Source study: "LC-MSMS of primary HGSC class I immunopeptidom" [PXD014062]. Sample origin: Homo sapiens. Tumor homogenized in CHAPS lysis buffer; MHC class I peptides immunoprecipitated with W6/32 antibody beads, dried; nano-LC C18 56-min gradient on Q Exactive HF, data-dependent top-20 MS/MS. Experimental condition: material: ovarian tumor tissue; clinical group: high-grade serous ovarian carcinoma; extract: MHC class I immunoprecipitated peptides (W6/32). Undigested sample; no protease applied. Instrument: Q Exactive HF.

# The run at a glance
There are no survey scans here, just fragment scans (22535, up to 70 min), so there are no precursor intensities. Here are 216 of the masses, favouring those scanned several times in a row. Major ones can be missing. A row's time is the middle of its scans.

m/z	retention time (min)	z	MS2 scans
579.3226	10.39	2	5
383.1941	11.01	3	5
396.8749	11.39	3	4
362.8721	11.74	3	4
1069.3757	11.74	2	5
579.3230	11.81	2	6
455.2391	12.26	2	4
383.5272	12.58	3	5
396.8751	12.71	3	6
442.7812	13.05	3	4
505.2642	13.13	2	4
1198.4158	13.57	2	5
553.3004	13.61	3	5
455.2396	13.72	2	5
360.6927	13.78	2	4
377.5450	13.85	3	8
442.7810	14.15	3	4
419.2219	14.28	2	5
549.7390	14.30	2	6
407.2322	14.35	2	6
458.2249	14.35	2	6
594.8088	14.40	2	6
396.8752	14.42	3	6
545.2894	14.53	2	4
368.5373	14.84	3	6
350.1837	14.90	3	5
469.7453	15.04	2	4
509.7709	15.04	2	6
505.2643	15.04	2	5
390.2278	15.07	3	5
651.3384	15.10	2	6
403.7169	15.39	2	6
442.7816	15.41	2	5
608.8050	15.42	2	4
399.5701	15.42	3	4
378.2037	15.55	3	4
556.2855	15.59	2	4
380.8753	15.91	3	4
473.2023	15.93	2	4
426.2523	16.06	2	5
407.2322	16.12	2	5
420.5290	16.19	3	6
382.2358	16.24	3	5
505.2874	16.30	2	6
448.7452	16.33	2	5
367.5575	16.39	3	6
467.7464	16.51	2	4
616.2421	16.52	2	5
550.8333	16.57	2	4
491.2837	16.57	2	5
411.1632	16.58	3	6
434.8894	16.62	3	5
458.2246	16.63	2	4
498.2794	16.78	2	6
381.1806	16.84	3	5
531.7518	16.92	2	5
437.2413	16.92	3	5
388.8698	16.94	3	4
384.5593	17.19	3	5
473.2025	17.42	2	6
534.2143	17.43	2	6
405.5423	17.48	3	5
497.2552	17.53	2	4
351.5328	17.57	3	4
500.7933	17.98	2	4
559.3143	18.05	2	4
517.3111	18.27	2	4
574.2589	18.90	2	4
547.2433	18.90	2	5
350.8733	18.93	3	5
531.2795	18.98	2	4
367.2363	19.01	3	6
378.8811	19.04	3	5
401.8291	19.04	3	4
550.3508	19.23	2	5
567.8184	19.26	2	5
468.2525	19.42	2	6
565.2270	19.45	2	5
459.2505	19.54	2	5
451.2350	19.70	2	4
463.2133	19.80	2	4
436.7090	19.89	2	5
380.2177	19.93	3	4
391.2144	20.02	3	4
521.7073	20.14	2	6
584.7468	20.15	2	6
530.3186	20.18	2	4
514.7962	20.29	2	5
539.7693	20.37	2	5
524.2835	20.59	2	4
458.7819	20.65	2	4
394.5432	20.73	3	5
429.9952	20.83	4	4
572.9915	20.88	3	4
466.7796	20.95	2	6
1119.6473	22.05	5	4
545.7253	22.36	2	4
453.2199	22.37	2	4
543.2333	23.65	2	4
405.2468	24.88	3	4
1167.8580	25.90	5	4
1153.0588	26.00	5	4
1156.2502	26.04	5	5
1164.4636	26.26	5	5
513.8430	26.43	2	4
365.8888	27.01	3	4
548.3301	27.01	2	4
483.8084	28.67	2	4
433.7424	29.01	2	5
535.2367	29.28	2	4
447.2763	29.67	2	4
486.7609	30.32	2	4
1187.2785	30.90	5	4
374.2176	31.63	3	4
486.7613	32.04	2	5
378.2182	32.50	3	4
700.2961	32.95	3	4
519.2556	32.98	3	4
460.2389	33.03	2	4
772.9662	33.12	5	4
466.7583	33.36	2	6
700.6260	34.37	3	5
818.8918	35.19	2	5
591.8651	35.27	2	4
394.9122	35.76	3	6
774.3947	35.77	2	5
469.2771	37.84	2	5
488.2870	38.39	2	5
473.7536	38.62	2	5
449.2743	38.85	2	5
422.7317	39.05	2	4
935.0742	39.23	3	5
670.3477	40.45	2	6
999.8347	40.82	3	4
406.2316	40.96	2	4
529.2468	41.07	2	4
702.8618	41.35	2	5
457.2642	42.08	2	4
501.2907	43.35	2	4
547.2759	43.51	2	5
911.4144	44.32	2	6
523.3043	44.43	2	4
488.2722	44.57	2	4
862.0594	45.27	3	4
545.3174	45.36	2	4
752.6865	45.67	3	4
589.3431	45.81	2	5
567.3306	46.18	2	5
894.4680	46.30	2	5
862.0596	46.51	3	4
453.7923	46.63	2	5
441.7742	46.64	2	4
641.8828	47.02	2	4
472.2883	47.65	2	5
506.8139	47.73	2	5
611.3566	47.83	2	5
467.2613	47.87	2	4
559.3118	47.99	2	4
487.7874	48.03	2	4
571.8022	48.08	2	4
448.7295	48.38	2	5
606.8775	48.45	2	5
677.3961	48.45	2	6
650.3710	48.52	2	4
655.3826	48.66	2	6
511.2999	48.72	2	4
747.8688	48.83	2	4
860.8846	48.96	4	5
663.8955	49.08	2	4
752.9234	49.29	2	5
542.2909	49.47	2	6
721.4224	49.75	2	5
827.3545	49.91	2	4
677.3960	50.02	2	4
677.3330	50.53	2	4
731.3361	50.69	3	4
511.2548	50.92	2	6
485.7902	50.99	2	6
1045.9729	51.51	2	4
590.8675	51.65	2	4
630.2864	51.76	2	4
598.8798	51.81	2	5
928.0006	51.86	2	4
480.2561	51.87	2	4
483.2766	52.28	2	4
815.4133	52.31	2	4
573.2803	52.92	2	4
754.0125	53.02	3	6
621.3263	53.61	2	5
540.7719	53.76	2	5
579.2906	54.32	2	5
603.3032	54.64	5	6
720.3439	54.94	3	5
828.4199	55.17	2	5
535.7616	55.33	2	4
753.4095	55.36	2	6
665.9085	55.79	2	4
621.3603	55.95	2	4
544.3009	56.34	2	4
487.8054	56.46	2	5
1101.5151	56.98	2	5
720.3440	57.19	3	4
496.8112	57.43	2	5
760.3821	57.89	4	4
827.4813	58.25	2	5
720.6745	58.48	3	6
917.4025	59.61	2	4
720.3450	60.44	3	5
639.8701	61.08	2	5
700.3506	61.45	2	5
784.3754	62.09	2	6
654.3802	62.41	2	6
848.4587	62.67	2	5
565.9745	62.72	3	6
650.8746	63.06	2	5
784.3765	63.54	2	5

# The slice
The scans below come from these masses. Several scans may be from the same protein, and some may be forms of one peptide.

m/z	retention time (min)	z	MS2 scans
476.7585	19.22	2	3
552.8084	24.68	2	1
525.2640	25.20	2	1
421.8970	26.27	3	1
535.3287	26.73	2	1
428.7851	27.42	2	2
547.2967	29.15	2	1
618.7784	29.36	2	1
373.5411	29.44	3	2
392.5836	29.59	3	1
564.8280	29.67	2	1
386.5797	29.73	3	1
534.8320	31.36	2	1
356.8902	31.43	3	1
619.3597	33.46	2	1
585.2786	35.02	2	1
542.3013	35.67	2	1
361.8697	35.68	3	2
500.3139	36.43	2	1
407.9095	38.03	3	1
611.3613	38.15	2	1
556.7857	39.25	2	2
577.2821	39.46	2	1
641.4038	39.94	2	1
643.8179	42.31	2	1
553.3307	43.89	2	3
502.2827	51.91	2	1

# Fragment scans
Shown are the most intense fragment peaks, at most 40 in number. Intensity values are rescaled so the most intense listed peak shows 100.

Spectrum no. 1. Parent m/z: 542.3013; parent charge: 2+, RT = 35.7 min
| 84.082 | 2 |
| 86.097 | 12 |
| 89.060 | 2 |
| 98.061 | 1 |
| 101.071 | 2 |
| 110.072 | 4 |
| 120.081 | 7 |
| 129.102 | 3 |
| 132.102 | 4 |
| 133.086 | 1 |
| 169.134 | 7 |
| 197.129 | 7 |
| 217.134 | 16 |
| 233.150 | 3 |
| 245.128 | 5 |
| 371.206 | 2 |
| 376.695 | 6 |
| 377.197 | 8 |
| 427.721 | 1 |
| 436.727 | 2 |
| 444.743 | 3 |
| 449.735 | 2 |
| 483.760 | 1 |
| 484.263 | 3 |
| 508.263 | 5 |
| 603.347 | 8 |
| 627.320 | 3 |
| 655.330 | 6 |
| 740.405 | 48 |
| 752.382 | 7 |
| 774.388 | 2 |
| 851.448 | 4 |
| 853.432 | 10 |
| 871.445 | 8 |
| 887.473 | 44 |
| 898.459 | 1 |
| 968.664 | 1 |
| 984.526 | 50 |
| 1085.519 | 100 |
Top candidate: VPFHRVDTI
How sure: 90%
Other candidates: VPFHRDVTI 5%
The peaks leave doubt about the order of one residue pair.
Fragment annotation for the first candidate: 984.526 y8, 740.405 y6, 887.473 y7, 217.134 internal PF-CO, 86.097 Imm-L/I, 603.347 y5, 120.081 Imm-F, 169.134 a2, 197.129 b2, 752.382 internal PFHRVD, 245.128 internal PF, 508.263 internal HRVD, 110.072 Imm-H, 132.102 y1, 851.448 b7, 233.150 y2, 371.206 internal RVD, 483.760 y8-H2O^2

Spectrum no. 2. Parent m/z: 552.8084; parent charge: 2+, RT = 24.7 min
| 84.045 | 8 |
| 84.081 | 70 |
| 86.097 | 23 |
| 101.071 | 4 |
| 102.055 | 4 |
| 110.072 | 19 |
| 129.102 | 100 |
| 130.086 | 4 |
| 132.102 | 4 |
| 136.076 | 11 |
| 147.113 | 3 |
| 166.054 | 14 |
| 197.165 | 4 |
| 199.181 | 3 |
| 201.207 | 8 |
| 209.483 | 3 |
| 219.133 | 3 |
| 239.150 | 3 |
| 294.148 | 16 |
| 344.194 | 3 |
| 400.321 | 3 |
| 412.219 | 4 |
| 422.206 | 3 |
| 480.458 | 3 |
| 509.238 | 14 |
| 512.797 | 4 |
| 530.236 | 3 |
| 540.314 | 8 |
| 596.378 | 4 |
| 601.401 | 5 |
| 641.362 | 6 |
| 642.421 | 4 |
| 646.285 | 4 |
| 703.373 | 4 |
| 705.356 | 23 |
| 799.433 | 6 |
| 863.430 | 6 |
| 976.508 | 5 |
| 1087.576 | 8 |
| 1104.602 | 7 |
Top candidate: KLSAPVSQKM[+15.9949]
How sure: 99%
Other candidates: none close
Fragment annotation: 84.081 Imm-K-NH3, 86.097 Imm-L/I, 705.356 y6, 294.148 y2, 166.054 y1, 509.238 y4, 84.045 Imm-Q-NH3, 540.314 internal PVSQK, 1104.602 precursor, 863.430 y8, 641.362 y6-CH4SO, 799.433 y8-CH4SO, 976.508 y9, 596.378 b6, 102.055 y1-CH4SO, 101.071 Imm-Q, 412.219 internal PVSQ, 422.206 y3, 344.194 internal SQK

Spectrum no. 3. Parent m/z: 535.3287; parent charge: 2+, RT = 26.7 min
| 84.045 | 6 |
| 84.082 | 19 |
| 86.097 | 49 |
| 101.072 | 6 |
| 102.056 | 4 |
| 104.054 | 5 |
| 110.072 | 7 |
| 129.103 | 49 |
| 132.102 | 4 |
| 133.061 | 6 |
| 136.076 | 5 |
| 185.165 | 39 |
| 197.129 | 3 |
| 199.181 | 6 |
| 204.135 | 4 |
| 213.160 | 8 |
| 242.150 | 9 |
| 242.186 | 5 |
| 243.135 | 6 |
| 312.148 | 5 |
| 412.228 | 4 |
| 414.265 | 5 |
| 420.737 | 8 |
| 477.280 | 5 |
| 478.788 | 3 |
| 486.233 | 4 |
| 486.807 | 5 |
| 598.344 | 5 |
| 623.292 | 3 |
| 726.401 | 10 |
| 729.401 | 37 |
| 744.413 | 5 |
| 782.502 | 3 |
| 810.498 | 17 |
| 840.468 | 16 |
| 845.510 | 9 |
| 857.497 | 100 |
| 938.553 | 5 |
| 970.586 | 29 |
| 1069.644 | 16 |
Top candidate: VLKNRAQQL
How sure: 98%
Other candidates: none close
Fragment annotation: 857.497 y7, 86.097 Imm-L/I, 185.165 a2, 729.401 y6, 970.586 y8, 84.082 Imm-K-NH3, 810.498 b7, 1069.644 precursor, 840.468 y7-NH3, 242.150 y2-H2O, 420.737 y7-NH3^2, 213.160 b2, 84.045 Imm-Q-NH3, 243.135 y2-NH3, 101.072 Imm-Q, 938.553 b8, 477.280 y8-NH3^2, 242.186 internal LK, 132.102 y1, 782.502 a7

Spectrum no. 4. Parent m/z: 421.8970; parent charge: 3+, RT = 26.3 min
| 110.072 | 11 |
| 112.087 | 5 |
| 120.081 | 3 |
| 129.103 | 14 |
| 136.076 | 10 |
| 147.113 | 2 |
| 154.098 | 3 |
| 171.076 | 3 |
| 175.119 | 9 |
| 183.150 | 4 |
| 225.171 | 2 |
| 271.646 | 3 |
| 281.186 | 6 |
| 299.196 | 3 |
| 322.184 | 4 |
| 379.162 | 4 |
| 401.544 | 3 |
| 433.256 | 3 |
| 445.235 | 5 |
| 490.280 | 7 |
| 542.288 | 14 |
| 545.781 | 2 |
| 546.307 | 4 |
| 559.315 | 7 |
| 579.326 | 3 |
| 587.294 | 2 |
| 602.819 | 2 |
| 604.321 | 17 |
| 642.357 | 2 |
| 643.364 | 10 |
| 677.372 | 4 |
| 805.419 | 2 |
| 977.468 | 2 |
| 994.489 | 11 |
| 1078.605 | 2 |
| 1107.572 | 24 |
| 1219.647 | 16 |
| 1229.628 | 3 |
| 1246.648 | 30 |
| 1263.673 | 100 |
Top candidate: RLYGNTPMRR
How sure: 99%
Other candidates: none close
Fragment annotation: 1263.673 precursor, 1107.572 y9, 604.321 b5, 542.288 y4-NH3, 994.489 y8, 136.076 Imm-Y, 175.119 y1, 490.280 b4, 559.315 y4, 112.087 Imm-R-NH3, 445.235 y3-NH3, 433.256 b3, 271.646 y4-NH3^2, 545.781 y9-NH3^2, 642.357 y5-H2O, 587.294 b5-NH3, 977.468 y8-NH3

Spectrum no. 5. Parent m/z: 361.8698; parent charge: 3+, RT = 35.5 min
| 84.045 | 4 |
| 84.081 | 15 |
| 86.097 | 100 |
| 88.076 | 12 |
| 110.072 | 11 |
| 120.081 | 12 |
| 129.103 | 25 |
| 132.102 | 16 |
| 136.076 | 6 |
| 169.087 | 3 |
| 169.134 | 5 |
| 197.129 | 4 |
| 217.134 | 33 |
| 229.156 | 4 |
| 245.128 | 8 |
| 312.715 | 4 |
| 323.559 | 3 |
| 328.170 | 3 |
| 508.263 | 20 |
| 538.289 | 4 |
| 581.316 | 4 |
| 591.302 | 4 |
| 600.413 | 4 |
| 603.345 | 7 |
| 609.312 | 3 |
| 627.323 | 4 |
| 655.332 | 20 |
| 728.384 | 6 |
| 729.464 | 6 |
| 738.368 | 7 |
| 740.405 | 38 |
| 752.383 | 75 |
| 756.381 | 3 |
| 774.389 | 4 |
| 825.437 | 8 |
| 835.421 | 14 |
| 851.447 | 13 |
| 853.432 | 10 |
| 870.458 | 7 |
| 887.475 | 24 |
The same neutral mass as scan 1, in a different charge state and at about the same time. The peaks in common include that scan's b2, b7, y1, y5, y6 and y7.
Top candidate: VPFHRVDTI
How sure: 99%
Other candidates: none close
Fragment annotation: 86.097 Imm-L/I, 752.383 internal PFHRVD, 740.405 y6, 217.134 internal PF-CO, 887.475 y7, 508.263 internal HRVD, 132.102 y1, 851.447 b7, 120.081 Imm-F, 110.072 Imm-H, 245.128 internal PF, 603.345 y5, 169.134 a2, 538.289 internal PFHR, 197.129 b2

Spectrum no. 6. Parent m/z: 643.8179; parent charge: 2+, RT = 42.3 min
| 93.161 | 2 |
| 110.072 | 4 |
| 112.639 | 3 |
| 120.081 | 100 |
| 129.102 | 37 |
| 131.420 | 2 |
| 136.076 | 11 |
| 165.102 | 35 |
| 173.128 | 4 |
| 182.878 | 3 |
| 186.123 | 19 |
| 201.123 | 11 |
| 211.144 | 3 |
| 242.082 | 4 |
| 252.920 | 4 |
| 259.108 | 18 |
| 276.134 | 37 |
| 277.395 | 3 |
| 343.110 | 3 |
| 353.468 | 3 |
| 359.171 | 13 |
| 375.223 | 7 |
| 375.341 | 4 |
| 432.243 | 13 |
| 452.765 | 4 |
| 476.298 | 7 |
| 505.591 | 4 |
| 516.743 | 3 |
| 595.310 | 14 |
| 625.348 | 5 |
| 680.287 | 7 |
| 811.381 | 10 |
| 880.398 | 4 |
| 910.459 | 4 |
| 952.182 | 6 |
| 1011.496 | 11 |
Top candidate: FQTVTDYGKDL
How sure: 99%
Other candidates: none close
Fragment annotation: 120.081 Imm-F, 276.134 b2, 186.123 internal GK, 259.108 b2-NH3, 595.310 y5, 432.243 y4, 359.171 b3-H2O, 1011.496 y9, 201.123 internal TV, 136.076 Imm-Y, 811.381 y7, 375.223 y3, 173.128 internal TV-CO

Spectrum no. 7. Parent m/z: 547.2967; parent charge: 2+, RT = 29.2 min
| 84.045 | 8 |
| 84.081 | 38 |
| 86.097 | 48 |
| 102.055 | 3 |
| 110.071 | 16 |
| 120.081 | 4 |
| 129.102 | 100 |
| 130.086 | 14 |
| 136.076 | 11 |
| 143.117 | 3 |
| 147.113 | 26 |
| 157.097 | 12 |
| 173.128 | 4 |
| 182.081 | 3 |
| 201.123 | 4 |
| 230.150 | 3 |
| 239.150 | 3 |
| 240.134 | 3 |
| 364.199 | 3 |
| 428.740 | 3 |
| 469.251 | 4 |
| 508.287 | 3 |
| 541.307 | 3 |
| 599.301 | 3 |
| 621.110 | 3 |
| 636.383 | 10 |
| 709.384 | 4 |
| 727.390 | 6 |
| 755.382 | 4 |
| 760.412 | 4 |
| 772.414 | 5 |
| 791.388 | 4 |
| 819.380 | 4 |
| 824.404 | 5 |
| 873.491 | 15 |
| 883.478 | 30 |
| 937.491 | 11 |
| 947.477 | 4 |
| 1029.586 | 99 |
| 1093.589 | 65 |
Top candidate: GVLDRM[+15.9949]MKK
How sure: 65%
Other candidates: GVLDRMM[+15.9949]KK 35%
The peaks do not settle the modification site.
Fragment annotation for the first candidate: 129.102 a2, 86.097 Imm-L/I, 84.081 Imm-K-NH3, 883.478 b8-CH4SO, 147.113 y1, 873.491 y7-CH4SO, 130.086 y1-NH3, 157.097 b2, 937.491 y7, 824.404 y6, 791.388 a7, 760.412 y6-CH4SO, 755.382 b7-CH4SO, 469.251 y7^2, 819.380 b7, 947.477 b8, 709.384 y5, 541.307 b5

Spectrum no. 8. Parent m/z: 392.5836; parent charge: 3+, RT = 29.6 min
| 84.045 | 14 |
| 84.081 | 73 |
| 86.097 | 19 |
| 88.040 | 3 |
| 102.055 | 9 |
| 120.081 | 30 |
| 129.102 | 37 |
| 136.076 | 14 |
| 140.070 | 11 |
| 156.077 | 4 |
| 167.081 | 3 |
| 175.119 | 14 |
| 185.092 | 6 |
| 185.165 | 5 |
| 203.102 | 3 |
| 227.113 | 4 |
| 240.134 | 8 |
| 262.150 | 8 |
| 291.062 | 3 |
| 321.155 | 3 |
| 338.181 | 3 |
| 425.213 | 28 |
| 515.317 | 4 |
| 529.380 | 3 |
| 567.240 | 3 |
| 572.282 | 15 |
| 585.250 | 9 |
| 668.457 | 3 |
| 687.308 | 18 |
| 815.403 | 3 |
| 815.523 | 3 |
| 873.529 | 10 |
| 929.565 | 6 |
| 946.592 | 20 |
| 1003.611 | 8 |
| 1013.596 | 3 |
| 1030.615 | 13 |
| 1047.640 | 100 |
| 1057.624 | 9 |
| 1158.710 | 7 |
Top candidate: KTNFRLLKR
How sure: 99%
Other candidates: none close
Fragment annotation: 1047.640 y8, 84.081 Imm-K-NH3, 120.081 Imm-F, 946.592 y7, 86.097 Imm-L/I, 175.119 y1, 1030.615 y8-NH3, 873.529 b7, 929.565 y7-NH3, 515.317 y8-H2O^2, 529.380 y4, 668.457 y5-NH3, 815.523 y6-NH3
Probably co-isolated: ETEKDFSRY [z=3] - 338.181 y2, 425.213 y3, 572.282 y4, 687.308 y5, 815.403 y6

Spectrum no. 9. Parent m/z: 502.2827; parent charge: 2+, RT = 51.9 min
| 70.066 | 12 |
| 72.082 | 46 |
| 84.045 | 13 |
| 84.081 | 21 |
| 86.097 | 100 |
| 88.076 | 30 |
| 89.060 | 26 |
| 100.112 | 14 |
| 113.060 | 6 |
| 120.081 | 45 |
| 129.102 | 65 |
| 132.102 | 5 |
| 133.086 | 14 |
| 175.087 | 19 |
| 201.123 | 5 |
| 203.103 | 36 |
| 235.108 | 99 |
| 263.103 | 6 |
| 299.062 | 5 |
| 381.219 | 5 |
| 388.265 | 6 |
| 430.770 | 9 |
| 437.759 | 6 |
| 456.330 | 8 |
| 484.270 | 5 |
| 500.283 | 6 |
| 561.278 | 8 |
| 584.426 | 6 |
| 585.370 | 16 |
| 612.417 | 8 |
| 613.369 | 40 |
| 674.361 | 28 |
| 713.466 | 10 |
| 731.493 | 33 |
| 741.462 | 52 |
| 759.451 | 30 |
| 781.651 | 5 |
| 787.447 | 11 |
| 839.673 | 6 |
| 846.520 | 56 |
Top candidate: no peptide assigned

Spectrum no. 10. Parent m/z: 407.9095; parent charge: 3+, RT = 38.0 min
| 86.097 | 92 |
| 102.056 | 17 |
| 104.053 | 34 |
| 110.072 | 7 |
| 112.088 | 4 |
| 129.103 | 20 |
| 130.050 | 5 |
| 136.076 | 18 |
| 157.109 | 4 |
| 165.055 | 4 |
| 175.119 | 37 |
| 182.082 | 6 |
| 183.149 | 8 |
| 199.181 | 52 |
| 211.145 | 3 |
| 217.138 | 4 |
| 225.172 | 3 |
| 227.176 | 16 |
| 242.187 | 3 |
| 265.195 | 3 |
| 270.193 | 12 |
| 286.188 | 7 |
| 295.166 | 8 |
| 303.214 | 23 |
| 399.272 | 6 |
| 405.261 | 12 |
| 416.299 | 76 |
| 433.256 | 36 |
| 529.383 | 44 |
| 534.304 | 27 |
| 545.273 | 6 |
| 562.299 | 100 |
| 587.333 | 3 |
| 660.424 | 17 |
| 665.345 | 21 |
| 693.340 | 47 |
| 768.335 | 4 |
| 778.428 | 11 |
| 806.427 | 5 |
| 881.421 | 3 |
Top candidate: RLYEMILKR
How sure: 99%
Other candidates: none close
Fragment annotation: 562.299 b4, 86.097 Imm-L/I, 416.299 y3, 199.181 internal IL-CO, 693.340 b5, 529.383 y4, 175.119 y1, 433.256 b3, 104.053 Imm-M, 534.304 a4, 303.214 y2, 665.345 a5, 136.076 Imm-Y, 102.056 Imm-E, 660.424 y5, 227.176 internal IL, 405.261 a3, 270.193 b2, 778.428 a6, 286.188 y2-NH3, 545.273 b4-NH3, 399.272 y3-NH3, 806.427 b6, 157.109 y1-H2O, 112.088 Imm-R-NH3, 265.195 y4^2, 242.187 internal LK

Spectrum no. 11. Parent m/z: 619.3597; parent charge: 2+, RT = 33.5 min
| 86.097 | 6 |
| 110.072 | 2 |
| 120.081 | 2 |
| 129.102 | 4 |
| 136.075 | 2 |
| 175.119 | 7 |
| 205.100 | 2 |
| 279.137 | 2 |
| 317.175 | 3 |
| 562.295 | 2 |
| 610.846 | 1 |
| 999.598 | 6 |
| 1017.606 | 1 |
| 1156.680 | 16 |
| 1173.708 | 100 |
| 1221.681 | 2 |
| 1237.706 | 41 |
Top candidate: RLYEM[+15.9949]ILKR
How sure: 90%
Other candidates: none close
Fragment annotation: 1237.706 precursor, 175.119 y1, 999.598 b8-CH4SO, 86.097 Imm-L/I, 562.295 b4, 136.075 Imm-Y, 610.846 precursor-NH3^2, 1017.606 y8-CH4SO

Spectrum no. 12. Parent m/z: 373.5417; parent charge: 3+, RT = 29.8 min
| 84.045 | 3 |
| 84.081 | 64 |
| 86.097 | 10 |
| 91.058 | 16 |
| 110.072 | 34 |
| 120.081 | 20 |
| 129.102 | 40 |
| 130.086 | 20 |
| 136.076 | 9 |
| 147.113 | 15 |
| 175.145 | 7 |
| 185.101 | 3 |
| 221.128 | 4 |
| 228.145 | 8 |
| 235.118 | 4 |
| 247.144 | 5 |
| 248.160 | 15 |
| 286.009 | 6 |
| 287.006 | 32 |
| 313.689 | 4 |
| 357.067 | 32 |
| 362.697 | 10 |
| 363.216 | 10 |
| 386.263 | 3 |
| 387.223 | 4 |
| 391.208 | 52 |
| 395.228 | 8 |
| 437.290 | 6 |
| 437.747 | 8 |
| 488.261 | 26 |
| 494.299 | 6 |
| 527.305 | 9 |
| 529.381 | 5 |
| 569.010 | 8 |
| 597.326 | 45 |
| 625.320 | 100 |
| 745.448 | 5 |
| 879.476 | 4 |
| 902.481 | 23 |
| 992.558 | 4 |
Top candidate: RAYPHVFTK
How sure: 99%
Other candidates: none close
Fragment annotation: 625.320 b5, 84.081 Imm-K-NH3, 391.208 b3, 597.326 a5, 129.102 y1-H2O, 110.072 Imm-H, 488.261 b4, 120.081 Imm-F, 130.086 y1-NH3, 147.113 y1, 248.160 y2, 362.697 b6^2, 363.216 a3, 136.076 Imm-Y, 395.228 y3, 228.145 b2, 494.299 y4, 247.144 internal VF, 235.118 internal PH

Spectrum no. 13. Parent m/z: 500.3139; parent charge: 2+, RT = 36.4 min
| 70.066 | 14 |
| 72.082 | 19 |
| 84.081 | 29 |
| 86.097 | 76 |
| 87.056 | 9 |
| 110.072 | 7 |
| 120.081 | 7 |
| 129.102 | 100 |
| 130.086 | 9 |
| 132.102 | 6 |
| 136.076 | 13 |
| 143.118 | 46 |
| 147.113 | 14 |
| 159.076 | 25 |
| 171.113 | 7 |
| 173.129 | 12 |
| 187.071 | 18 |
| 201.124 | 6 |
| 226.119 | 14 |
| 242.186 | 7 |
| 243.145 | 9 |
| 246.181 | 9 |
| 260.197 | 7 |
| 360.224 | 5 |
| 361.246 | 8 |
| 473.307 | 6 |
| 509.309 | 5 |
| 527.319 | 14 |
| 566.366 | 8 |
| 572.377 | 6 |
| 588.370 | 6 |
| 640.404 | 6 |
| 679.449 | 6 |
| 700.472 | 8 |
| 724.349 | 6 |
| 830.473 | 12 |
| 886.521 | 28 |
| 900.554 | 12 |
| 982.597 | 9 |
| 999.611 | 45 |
Top candidate: DALKVINKV
How sure: 99%
Other candidates: none close
Fragment annotation: 86.097 Imm-L/I, 84.081 Imm-K-NH3, 159.076 a2, 72.082 Imm-V, 187.071 b2, 527.319 b5, 246.181 y2, 87.056 Imm-N, 700.472 y6, 572.377 y5, 640.404 b6, 473.307 y4, 360.224 y3, 509.309 b5-H2O

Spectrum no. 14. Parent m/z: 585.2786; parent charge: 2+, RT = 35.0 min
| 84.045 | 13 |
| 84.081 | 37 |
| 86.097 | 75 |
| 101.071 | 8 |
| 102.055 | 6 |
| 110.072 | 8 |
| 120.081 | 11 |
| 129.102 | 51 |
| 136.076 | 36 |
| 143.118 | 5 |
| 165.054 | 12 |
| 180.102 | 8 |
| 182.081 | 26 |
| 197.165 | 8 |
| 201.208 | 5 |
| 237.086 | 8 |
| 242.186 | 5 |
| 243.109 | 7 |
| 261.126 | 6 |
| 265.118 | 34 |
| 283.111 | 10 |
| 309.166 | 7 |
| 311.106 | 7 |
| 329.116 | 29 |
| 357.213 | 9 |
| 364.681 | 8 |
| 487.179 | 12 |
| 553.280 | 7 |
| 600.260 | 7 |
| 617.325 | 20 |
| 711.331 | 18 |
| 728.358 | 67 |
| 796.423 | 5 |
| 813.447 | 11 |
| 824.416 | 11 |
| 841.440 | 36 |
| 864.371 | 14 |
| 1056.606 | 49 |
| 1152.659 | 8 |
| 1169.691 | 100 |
Top candidate: KIDENQLM[+15.9949]Y
How sure: 99%
Other candidates: none close
Fragment annotation: 86.097 Imm-L/I, 728.358 b6, 84.081 Imm-K-NH3, 841.440 b7, 136.076 Imm-Y, 265.118 y2-CH4SO, 329.116 y2, 182.081 y1, 711.331 b6-NH3, 864.371 y7-CH4SO, 84.045 Imm-E-H2O, 487.179 internal DENQ, 813.447 a7, 824.416 b7-NH3, 357.213 b3, 364.681 b6^2, 101.071 Imm-Q, 553.280 precursor-CH4SO^2, 311.106 y2-H2O, 102.055 Imm-E, 242.186 b2

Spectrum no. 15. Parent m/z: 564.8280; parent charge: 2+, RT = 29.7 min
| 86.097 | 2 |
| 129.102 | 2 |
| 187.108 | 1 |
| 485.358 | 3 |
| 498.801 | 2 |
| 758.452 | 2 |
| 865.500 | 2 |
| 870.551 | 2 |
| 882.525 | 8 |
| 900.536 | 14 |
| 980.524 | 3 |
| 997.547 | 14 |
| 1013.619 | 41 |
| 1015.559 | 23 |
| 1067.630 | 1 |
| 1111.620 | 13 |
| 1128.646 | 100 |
Top candidate: DVRKRVQDL
How sure: 99%
Other candidates: none close
Fragment annotation: 1128.646 precursor, 1013.619 y8, 997.547 b8, 882.525 b7, 980.524 b8-NH3, 758.452 y6, 498.801 y8-NH3^2, 86.097 Imm-L/I, 865.500 b7-NH3, 187.108 a2

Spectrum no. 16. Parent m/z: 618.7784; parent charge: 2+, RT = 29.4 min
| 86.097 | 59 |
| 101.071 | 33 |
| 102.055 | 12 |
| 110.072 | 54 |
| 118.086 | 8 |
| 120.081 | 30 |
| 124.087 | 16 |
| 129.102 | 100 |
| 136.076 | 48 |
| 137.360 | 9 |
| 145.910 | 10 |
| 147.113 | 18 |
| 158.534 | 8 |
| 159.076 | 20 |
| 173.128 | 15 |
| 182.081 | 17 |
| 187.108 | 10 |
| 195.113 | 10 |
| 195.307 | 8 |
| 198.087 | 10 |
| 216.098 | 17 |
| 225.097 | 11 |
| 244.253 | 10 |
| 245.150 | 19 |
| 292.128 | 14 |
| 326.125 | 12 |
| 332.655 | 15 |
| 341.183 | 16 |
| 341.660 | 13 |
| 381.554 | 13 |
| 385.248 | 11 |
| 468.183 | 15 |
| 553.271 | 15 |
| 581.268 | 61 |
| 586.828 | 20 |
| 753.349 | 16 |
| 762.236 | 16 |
Top candidate: HSDQITASSQY
How sure: 95%
Other candidates: none close
Fragment annotation: 581.268 b5, 86.097 Imm-L/I, 110.072 Imm-H, 136.076 Imm-Y, 101.071 Imm-Q, 182.081 y1, 753.349 b7, 468.183 b4, 332.655 b6-H2O^2, 553.271 a5, 292.128 y2-H2O, 341.660 b6^2, 225.097 b2

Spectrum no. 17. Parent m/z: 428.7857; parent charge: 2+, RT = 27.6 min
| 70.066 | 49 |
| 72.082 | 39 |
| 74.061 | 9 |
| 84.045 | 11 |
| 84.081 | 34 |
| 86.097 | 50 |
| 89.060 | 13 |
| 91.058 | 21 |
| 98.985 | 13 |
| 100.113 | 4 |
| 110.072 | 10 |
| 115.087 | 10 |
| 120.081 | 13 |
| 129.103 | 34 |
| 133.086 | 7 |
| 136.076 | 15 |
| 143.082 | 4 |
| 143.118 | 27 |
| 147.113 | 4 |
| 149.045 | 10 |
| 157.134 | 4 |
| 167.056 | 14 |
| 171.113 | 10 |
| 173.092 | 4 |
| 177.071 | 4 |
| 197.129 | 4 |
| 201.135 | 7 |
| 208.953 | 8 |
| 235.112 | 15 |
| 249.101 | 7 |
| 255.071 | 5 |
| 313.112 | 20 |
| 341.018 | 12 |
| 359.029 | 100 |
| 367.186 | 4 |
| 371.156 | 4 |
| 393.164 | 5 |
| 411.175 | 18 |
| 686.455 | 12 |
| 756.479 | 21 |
Top candidate: LGARRKR
How sure: 55%
Other candidates: none close
Fragment annotation: 86.097 Imm-L/I, 84.081 Imm-K-NH3, 143.118 a2, 686.455 y5, 171.113 b2

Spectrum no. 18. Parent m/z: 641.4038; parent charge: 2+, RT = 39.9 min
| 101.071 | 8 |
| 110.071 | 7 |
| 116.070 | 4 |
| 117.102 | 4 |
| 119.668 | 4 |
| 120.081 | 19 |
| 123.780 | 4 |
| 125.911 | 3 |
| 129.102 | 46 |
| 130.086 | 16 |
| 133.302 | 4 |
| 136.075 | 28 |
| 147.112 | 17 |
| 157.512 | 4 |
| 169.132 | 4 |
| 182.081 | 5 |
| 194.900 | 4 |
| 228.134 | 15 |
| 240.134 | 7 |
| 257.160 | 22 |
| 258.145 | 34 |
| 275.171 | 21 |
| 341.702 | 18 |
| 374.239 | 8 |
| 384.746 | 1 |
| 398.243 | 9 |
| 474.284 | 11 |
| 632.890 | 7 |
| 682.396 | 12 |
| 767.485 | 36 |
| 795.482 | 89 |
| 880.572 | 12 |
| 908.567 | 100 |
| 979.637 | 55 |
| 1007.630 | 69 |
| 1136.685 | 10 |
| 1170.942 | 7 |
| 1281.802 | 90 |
Top candidate: ALRNINLIVQK
How sure: 99%
Other candidates: none close
Fragment annotation: 908.567 b8, 1281.802 precursor, 795.482 b7, 1007.630 b9, 979.637 a9, 129.102 y1-H2O, 767.485 a7, 258.145 y2-NH3, 257.160 y2-H2O, 275.171 y2, 341.702 b6^2, 147.112 y1, 130.086 y1-NH3, 228.134 internal NI, 682.396 b6, 880.572 a8, 398.243 b7^2, 374.239 y3, 101.071 Imm-Q, 632.890 precursor-NH3^2

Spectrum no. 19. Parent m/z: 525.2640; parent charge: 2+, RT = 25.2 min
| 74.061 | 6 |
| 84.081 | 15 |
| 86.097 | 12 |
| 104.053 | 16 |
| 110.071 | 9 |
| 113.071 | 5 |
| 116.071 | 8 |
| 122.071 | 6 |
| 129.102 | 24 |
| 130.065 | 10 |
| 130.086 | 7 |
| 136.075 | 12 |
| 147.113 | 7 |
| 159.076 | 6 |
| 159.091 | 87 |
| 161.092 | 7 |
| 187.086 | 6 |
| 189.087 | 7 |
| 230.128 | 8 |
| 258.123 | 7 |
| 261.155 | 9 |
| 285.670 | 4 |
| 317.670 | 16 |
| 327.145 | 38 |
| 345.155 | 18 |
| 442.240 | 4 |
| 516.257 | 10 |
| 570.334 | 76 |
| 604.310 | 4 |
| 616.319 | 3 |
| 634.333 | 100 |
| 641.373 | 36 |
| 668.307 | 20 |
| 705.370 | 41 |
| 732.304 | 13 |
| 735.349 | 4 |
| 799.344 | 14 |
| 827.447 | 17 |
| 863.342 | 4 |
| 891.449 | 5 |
Top candidate: GTWAPM[+15.9949]RSK
How sure: 99%
Other candidates: none close
Fragment annotation: 634.333 y5, 159.091 Imm-W, 570.334 y5-CH4SO, 705.370 y6, 327.145 b3-H2O, 641.373 y6-CH4SO, 129.102 y1-H2O, 345.155 b3, 827.447 y7-CH4SO, 104.053 Imm-M, 317.670 y5^2, 84.081 Imm-K-NH3, 516.257 precursor-H2O^2, 230.128 internal WA-CO, 130.086 y1-NH3, 147.113 y1, 258.123 internal WA, 159.076 b2, 74.061 Imm-T, 891.449 y7, 285.670 y5-CH4SO^2, 616.319 y5-H2O

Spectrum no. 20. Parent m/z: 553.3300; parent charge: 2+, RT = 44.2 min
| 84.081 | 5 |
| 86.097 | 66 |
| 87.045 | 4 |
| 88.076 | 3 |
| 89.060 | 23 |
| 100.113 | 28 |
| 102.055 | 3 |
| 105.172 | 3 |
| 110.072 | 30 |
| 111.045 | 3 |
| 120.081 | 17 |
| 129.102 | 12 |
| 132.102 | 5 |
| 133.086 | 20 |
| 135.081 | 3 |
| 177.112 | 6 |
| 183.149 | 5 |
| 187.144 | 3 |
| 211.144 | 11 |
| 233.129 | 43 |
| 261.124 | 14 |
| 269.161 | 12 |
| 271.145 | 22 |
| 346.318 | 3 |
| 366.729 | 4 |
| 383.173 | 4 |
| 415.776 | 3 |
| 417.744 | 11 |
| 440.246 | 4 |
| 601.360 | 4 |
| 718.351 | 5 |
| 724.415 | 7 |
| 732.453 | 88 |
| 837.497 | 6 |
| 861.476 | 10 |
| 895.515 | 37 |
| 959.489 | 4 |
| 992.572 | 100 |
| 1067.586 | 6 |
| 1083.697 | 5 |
Top candidate: IPYPRPIHL
How sure: 98%
Other candidates: none close
Fragment annotation: 992.572 y8, 732.453 y6, 86.097 Imm-L/I, 233.129 internal PY-CO, 895.515 y7, 110.072 Imm-H, 261.124 internal PY, 269.161 y2, 211.144 b2, 724.415 b6, 837.497 b7, 183.149 a2, 132.102 y1, 366.729 y6^2, 601.360 internal PRPIH

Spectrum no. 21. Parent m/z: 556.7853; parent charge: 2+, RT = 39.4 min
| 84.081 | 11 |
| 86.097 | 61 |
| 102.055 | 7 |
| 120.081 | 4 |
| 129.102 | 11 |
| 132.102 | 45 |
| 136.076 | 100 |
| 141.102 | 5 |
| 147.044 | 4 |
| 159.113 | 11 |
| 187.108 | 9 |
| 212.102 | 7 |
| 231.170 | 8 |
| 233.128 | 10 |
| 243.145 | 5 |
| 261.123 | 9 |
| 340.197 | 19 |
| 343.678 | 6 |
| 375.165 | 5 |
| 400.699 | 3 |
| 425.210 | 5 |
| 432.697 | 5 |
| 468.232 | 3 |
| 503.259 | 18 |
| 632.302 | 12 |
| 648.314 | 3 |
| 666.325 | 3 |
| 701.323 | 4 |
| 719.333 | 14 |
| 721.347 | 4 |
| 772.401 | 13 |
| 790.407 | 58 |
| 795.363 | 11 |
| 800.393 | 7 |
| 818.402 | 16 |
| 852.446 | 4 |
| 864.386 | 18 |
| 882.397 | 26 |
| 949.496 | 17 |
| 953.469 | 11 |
Top candidate: YPNKYESVI
How sure: 99%
Other candidates: none close
Fragment annotation: 136.076 Imm-Y, 86.097 Imm-L/I, 132.102 y1, 882.397 b7, 340.197 internal PNK, 864.386 b7-H2O, 503.259 b4, 949.496 y8, 719.333 internal PNKYES, 632.302 internal PNKYE, 795.363 b6, 159.113 internal SV-CO, 84.081 Imm-K-NH3, 233.128 a2, 261.123 b2, 187.108 internal SV, 231.170 y2, 212.102 internal PN, 102.055 Imm-E, 243.145 internal NK, 375.165 b3, 432.697 b7-H2O^2, 852.446 y7, 648.314 b5-H2O, 666.325 b5

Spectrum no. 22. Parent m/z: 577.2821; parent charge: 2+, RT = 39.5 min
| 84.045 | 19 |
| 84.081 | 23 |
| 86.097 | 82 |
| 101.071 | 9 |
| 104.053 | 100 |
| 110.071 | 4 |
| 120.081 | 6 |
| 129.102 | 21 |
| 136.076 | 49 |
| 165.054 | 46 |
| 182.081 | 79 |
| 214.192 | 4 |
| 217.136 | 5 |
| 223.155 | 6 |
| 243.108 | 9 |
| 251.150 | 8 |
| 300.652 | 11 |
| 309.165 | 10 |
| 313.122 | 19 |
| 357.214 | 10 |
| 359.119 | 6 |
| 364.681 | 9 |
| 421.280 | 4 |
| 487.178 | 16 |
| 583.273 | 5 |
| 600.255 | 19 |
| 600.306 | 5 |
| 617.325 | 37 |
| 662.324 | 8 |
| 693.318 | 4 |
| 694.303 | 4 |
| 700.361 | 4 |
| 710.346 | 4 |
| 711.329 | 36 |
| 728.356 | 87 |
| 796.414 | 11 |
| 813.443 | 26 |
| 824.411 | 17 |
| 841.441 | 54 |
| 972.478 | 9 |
Relative to scan 14, this peptide measures about 15.99 Da lighter. Shared peaks include scan 14's b3, b6, b6^2, b7 and y1. Shifted by that mass: scan 14's y2 to 313.122.
Top candidate: KIDENQLMY
How sure: 99%
Other candidates: none close
Fragment annotation: 104.053 Imm-M, 728.356 b6, 86.097 Imm-L/I, 182.081 y1, 841.441 b7, 136.076 Imm-Y, 711.329 b6-NH3, 813.443 a7, 84.081 Imm-K-NH3, 313.122 y2, 84.045 Imm-E-H2O, 824.411 b7-NH3, 487.178 internal DENQ, 300.652 b5^2, 357.214 b3, 364.681 b6^2, 243.108 internal NQ, 101.071 Imm-Q, 972.478 b8, 359.119 internal DEN, 583.273 b5-NH3, 214.192 a2, 700.361 a6, 710.346 b6-H2O

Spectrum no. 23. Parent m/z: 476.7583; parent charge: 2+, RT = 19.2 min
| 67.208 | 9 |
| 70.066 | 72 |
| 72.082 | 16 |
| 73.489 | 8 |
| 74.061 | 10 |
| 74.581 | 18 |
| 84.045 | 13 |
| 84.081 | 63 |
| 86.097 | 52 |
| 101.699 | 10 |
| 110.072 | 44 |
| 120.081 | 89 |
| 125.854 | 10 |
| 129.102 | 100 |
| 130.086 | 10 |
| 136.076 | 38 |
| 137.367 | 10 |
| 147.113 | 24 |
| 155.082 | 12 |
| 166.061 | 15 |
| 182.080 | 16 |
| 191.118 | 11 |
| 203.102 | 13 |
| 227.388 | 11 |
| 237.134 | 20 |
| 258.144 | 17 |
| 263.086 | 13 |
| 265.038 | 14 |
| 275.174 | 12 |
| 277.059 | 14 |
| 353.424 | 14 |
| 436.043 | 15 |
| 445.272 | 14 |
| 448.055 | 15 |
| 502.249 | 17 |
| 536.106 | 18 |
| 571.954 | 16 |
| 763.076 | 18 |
Top candidate: no reliable match

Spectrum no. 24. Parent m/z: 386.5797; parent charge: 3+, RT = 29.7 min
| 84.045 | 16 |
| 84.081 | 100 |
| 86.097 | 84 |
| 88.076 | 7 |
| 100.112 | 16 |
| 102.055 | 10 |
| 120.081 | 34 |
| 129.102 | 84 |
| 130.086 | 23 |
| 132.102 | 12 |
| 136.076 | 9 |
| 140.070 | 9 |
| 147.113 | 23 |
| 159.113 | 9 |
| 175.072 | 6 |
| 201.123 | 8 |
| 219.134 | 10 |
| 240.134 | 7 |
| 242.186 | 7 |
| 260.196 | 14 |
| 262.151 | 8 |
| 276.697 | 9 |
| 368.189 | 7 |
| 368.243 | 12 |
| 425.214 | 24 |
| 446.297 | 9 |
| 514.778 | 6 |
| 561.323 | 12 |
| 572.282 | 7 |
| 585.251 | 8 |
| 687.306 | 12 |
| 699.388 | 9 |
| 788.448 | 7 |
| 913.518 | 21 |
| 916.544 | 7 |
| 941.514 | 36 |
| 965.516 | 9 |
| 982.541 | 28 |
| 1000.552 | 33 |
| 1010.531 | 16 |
Top candidate: KIKQVDSVLK
How sure: 99%
Other candidates: none close
Fragment annotation: 84.081 Imm-K-NH3, 129.102 y1-H2O, 86.097 Imm-L/I, 130.086 y1-NH3, 147.113 y1, 84.045 Imm-Q-NH3, 260.196 y2, 561.323 y5, 446.297 y4, 916.544 y8, 242.186 b2, 788.448 y7

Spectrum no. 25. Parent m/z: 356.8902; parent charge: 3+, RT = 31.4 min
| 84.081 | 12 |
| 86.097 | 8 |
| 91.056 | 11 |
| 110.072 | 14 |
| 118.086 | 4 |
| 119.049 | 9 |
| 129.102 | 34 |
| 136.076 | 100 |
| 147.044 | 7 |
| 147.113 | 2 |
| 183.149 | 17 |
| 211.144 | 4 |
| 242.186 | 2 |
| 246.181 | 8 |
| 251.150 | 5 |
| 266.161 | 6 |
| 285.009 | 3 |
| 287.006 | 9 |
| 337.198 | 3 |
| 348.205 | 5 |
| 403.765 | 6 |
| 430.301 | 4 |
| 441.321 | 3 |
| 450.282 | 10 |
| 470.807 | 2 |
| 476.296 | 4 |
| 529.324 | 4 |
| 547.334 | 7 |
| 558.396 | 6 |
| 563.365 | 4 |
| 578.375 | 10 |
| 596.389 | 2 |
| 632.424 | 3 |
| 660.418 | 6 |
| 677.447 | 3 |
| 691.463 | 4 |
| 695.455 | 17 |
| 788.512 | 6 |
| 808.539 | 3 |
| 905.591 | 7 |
Top candidate: YPLHKAIKV
How sure: 99%
Other candidates: none close
Fragment annotation: 136.076 Imm-Y, 695.455 y6, 183.149 internal PL-CO, 110.072 Imm-H, 84.081 Imm-K-NH3, 450.282 internal LHKA, 246.181 y2, 86.097 Imm-L/I, 547.334 internal PLHKA, 905.591 y8, 660.418 internal PLHKAI, 266.161 internal HK, 558.396 y5, 348.205 internal PLH, 251.150 internal LH, 211.144 internal PL, 118.086 y1, 476.296 b8^2, 430.301 y4, 337.198 internal HKA, 808.539 y7, 441.321 internal KAIK, 242.186 internal IK

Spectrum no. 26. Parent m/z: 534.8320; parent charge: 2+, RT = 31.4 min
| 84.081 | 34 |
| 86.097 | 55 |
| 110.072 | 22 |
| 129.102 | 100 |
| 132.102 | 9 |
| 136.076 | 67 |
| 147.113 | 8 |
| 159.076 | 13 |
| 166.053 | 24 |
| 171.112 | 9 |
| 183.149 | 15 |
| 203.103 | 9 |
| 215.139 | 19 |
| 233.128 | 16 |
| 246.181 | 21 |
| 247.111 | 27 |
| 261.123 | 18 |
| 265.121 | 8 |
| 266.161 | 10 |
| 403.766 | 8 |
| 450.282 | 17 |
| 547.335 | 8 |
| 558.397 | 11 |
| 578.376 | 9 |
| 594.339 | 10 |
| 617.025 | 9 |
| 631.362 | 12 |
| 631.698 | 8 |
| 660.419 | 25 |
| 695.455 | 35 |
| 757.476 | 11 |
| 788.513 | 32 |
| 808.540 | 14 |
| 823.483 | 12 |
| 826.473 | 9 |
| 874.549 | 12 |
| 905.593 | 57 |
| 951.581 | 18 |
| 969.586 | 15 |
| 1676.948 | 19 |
Same neutral mass as scan 25, at another charge and at about the same time. The peaks in common include that scan's y2, y5, y6, y7 and y8.
Top candidate: YPLHKAIKV
How sure: 99%
Other candidates: none close
Fragment annotation: 136.076 Imm-Y, 905.593 y8, 86.097 Imm-L/I, 695.455 y6, 84.081 Imm-K-NH3, 660.419 internal PLHKAI, 110.072 Imm-H, 246.181 y2, 951.581 b8, 261.123 b2, 450.282 internal LHKA, 233.128 a2, 808.540 y7, 823.483 b7, 558.397 y5, 266.161 internal HK, 547.335 internal PLHKA

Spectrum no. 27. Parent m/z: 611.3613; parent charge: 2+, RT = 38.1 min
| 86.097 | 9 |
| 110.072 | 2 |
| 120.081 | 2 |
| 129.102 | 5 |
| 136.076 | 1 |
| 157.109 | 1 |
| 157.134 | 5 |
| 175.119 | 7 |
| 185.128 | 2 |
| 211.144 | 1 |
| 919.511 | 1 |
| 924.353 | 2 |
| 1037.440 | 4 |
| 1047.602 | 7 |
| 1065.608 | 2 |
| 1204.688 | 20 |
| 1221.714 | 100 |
Top candidate: RLYEMILKR
How sure: 90%
Other candidates: none close
Fragment annotation: 1221.714 precursor, 86.097 Imm-L/I, 1047.602 b8, 175.119 y1, 1065.608 y8, 136.076 Imm-Y, 157.109 y1-H2O, 919.511 b7

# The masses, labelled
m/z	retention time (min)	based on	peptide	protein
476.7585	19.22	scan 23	unknown	-
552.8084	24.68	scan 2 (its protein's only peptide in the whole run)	KLSAPVSQKM[+15.9949]	MDFIC (rests on one peptide)
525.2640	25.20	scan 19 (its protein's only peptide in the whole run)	GTWAPM[+15.9949]RSK	PIAS1 (rests on one peptide)
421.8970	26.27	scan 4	RLYGNTPMRR	BLTP2
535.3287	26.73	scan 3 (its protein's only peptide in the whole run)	VLKNRAQQL	COA7 (rests on one peptide)
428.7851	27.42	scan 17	LGARRKR (uncertain)	-
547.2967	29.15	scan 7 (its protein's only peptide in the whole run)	GVLDRM[+15.9949]MKK (site uncertain)	S100A11 (rests on one peptide)
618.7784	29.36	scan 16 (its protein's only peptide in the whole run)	HSDQITASSQY	NRP1 (rests on one peptide)
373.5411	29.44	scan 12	RAYPHVFTK	UQCRQ
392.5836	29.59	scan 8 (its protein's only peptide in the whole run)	KTNFRLLKR	APOBEC3C (rests on one peptide)
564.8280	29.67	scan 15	DVRKRVQDL	STAT3
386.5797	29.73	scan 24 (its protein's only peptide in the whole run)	KIKQVDSVLK	SYNE2 (rests on one peptide)
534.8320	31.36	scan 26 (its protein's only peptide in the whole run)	YPLHKAIKV	ANKFY1 (rests on one peptide)
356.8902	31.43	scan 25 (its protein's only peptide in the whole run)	YPLHKAIKV	ANKFY1 (rests on one peptide)
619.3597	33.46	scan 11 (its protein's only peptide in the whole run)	RLYEM[+15.9949]ILKR	ARL4D (rests on one peptide)
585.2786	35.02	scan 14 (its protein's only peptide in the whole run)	KIDENQLM[+15.9949]Y	ERBIN (rests on one peptide)
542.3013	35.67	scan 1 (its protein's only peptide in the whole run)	VPFHRVDTI	LGALS9 (or a close relative) (rests on one peptide)
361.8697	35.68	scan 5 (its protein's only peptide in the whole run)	VPFHRVDTI	LGALS9 (or a close relative) (rests on one peptide)
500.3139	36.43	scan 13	DALKVINKV	MACF1
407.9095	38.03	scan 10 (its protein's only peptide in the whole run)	RLYEMILKR	ARL4D (rests on one peptide)
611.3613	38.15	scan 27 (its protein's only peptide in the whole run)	RLYEMILKR	ARL4D (rests on one peptide)
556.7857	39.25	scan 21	YPNKYESVI	AP1B1
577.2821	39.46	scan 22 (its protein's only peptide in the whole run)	KIDENQLMY	ERBIN (rests on one peptide)
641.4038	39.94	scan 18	ALRNINLIVQK	AP1B1 (or a close relative)
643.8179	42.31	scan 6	FQTVTDYGKDL	APOA2
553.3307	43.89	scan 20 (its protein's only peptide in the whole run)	IPYPRPIHL	LYRM1 (rests on one peptide)
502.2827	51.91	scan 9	unknown	-

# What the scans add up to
- Scans 18 and 21: 2 peptides of AP-1 complex subunit beta-1 (AP1B1, Q10567). These scans cover residues 302-312 and 421-429 of its 949 residues. 1 of the peptides could also come from a close relative.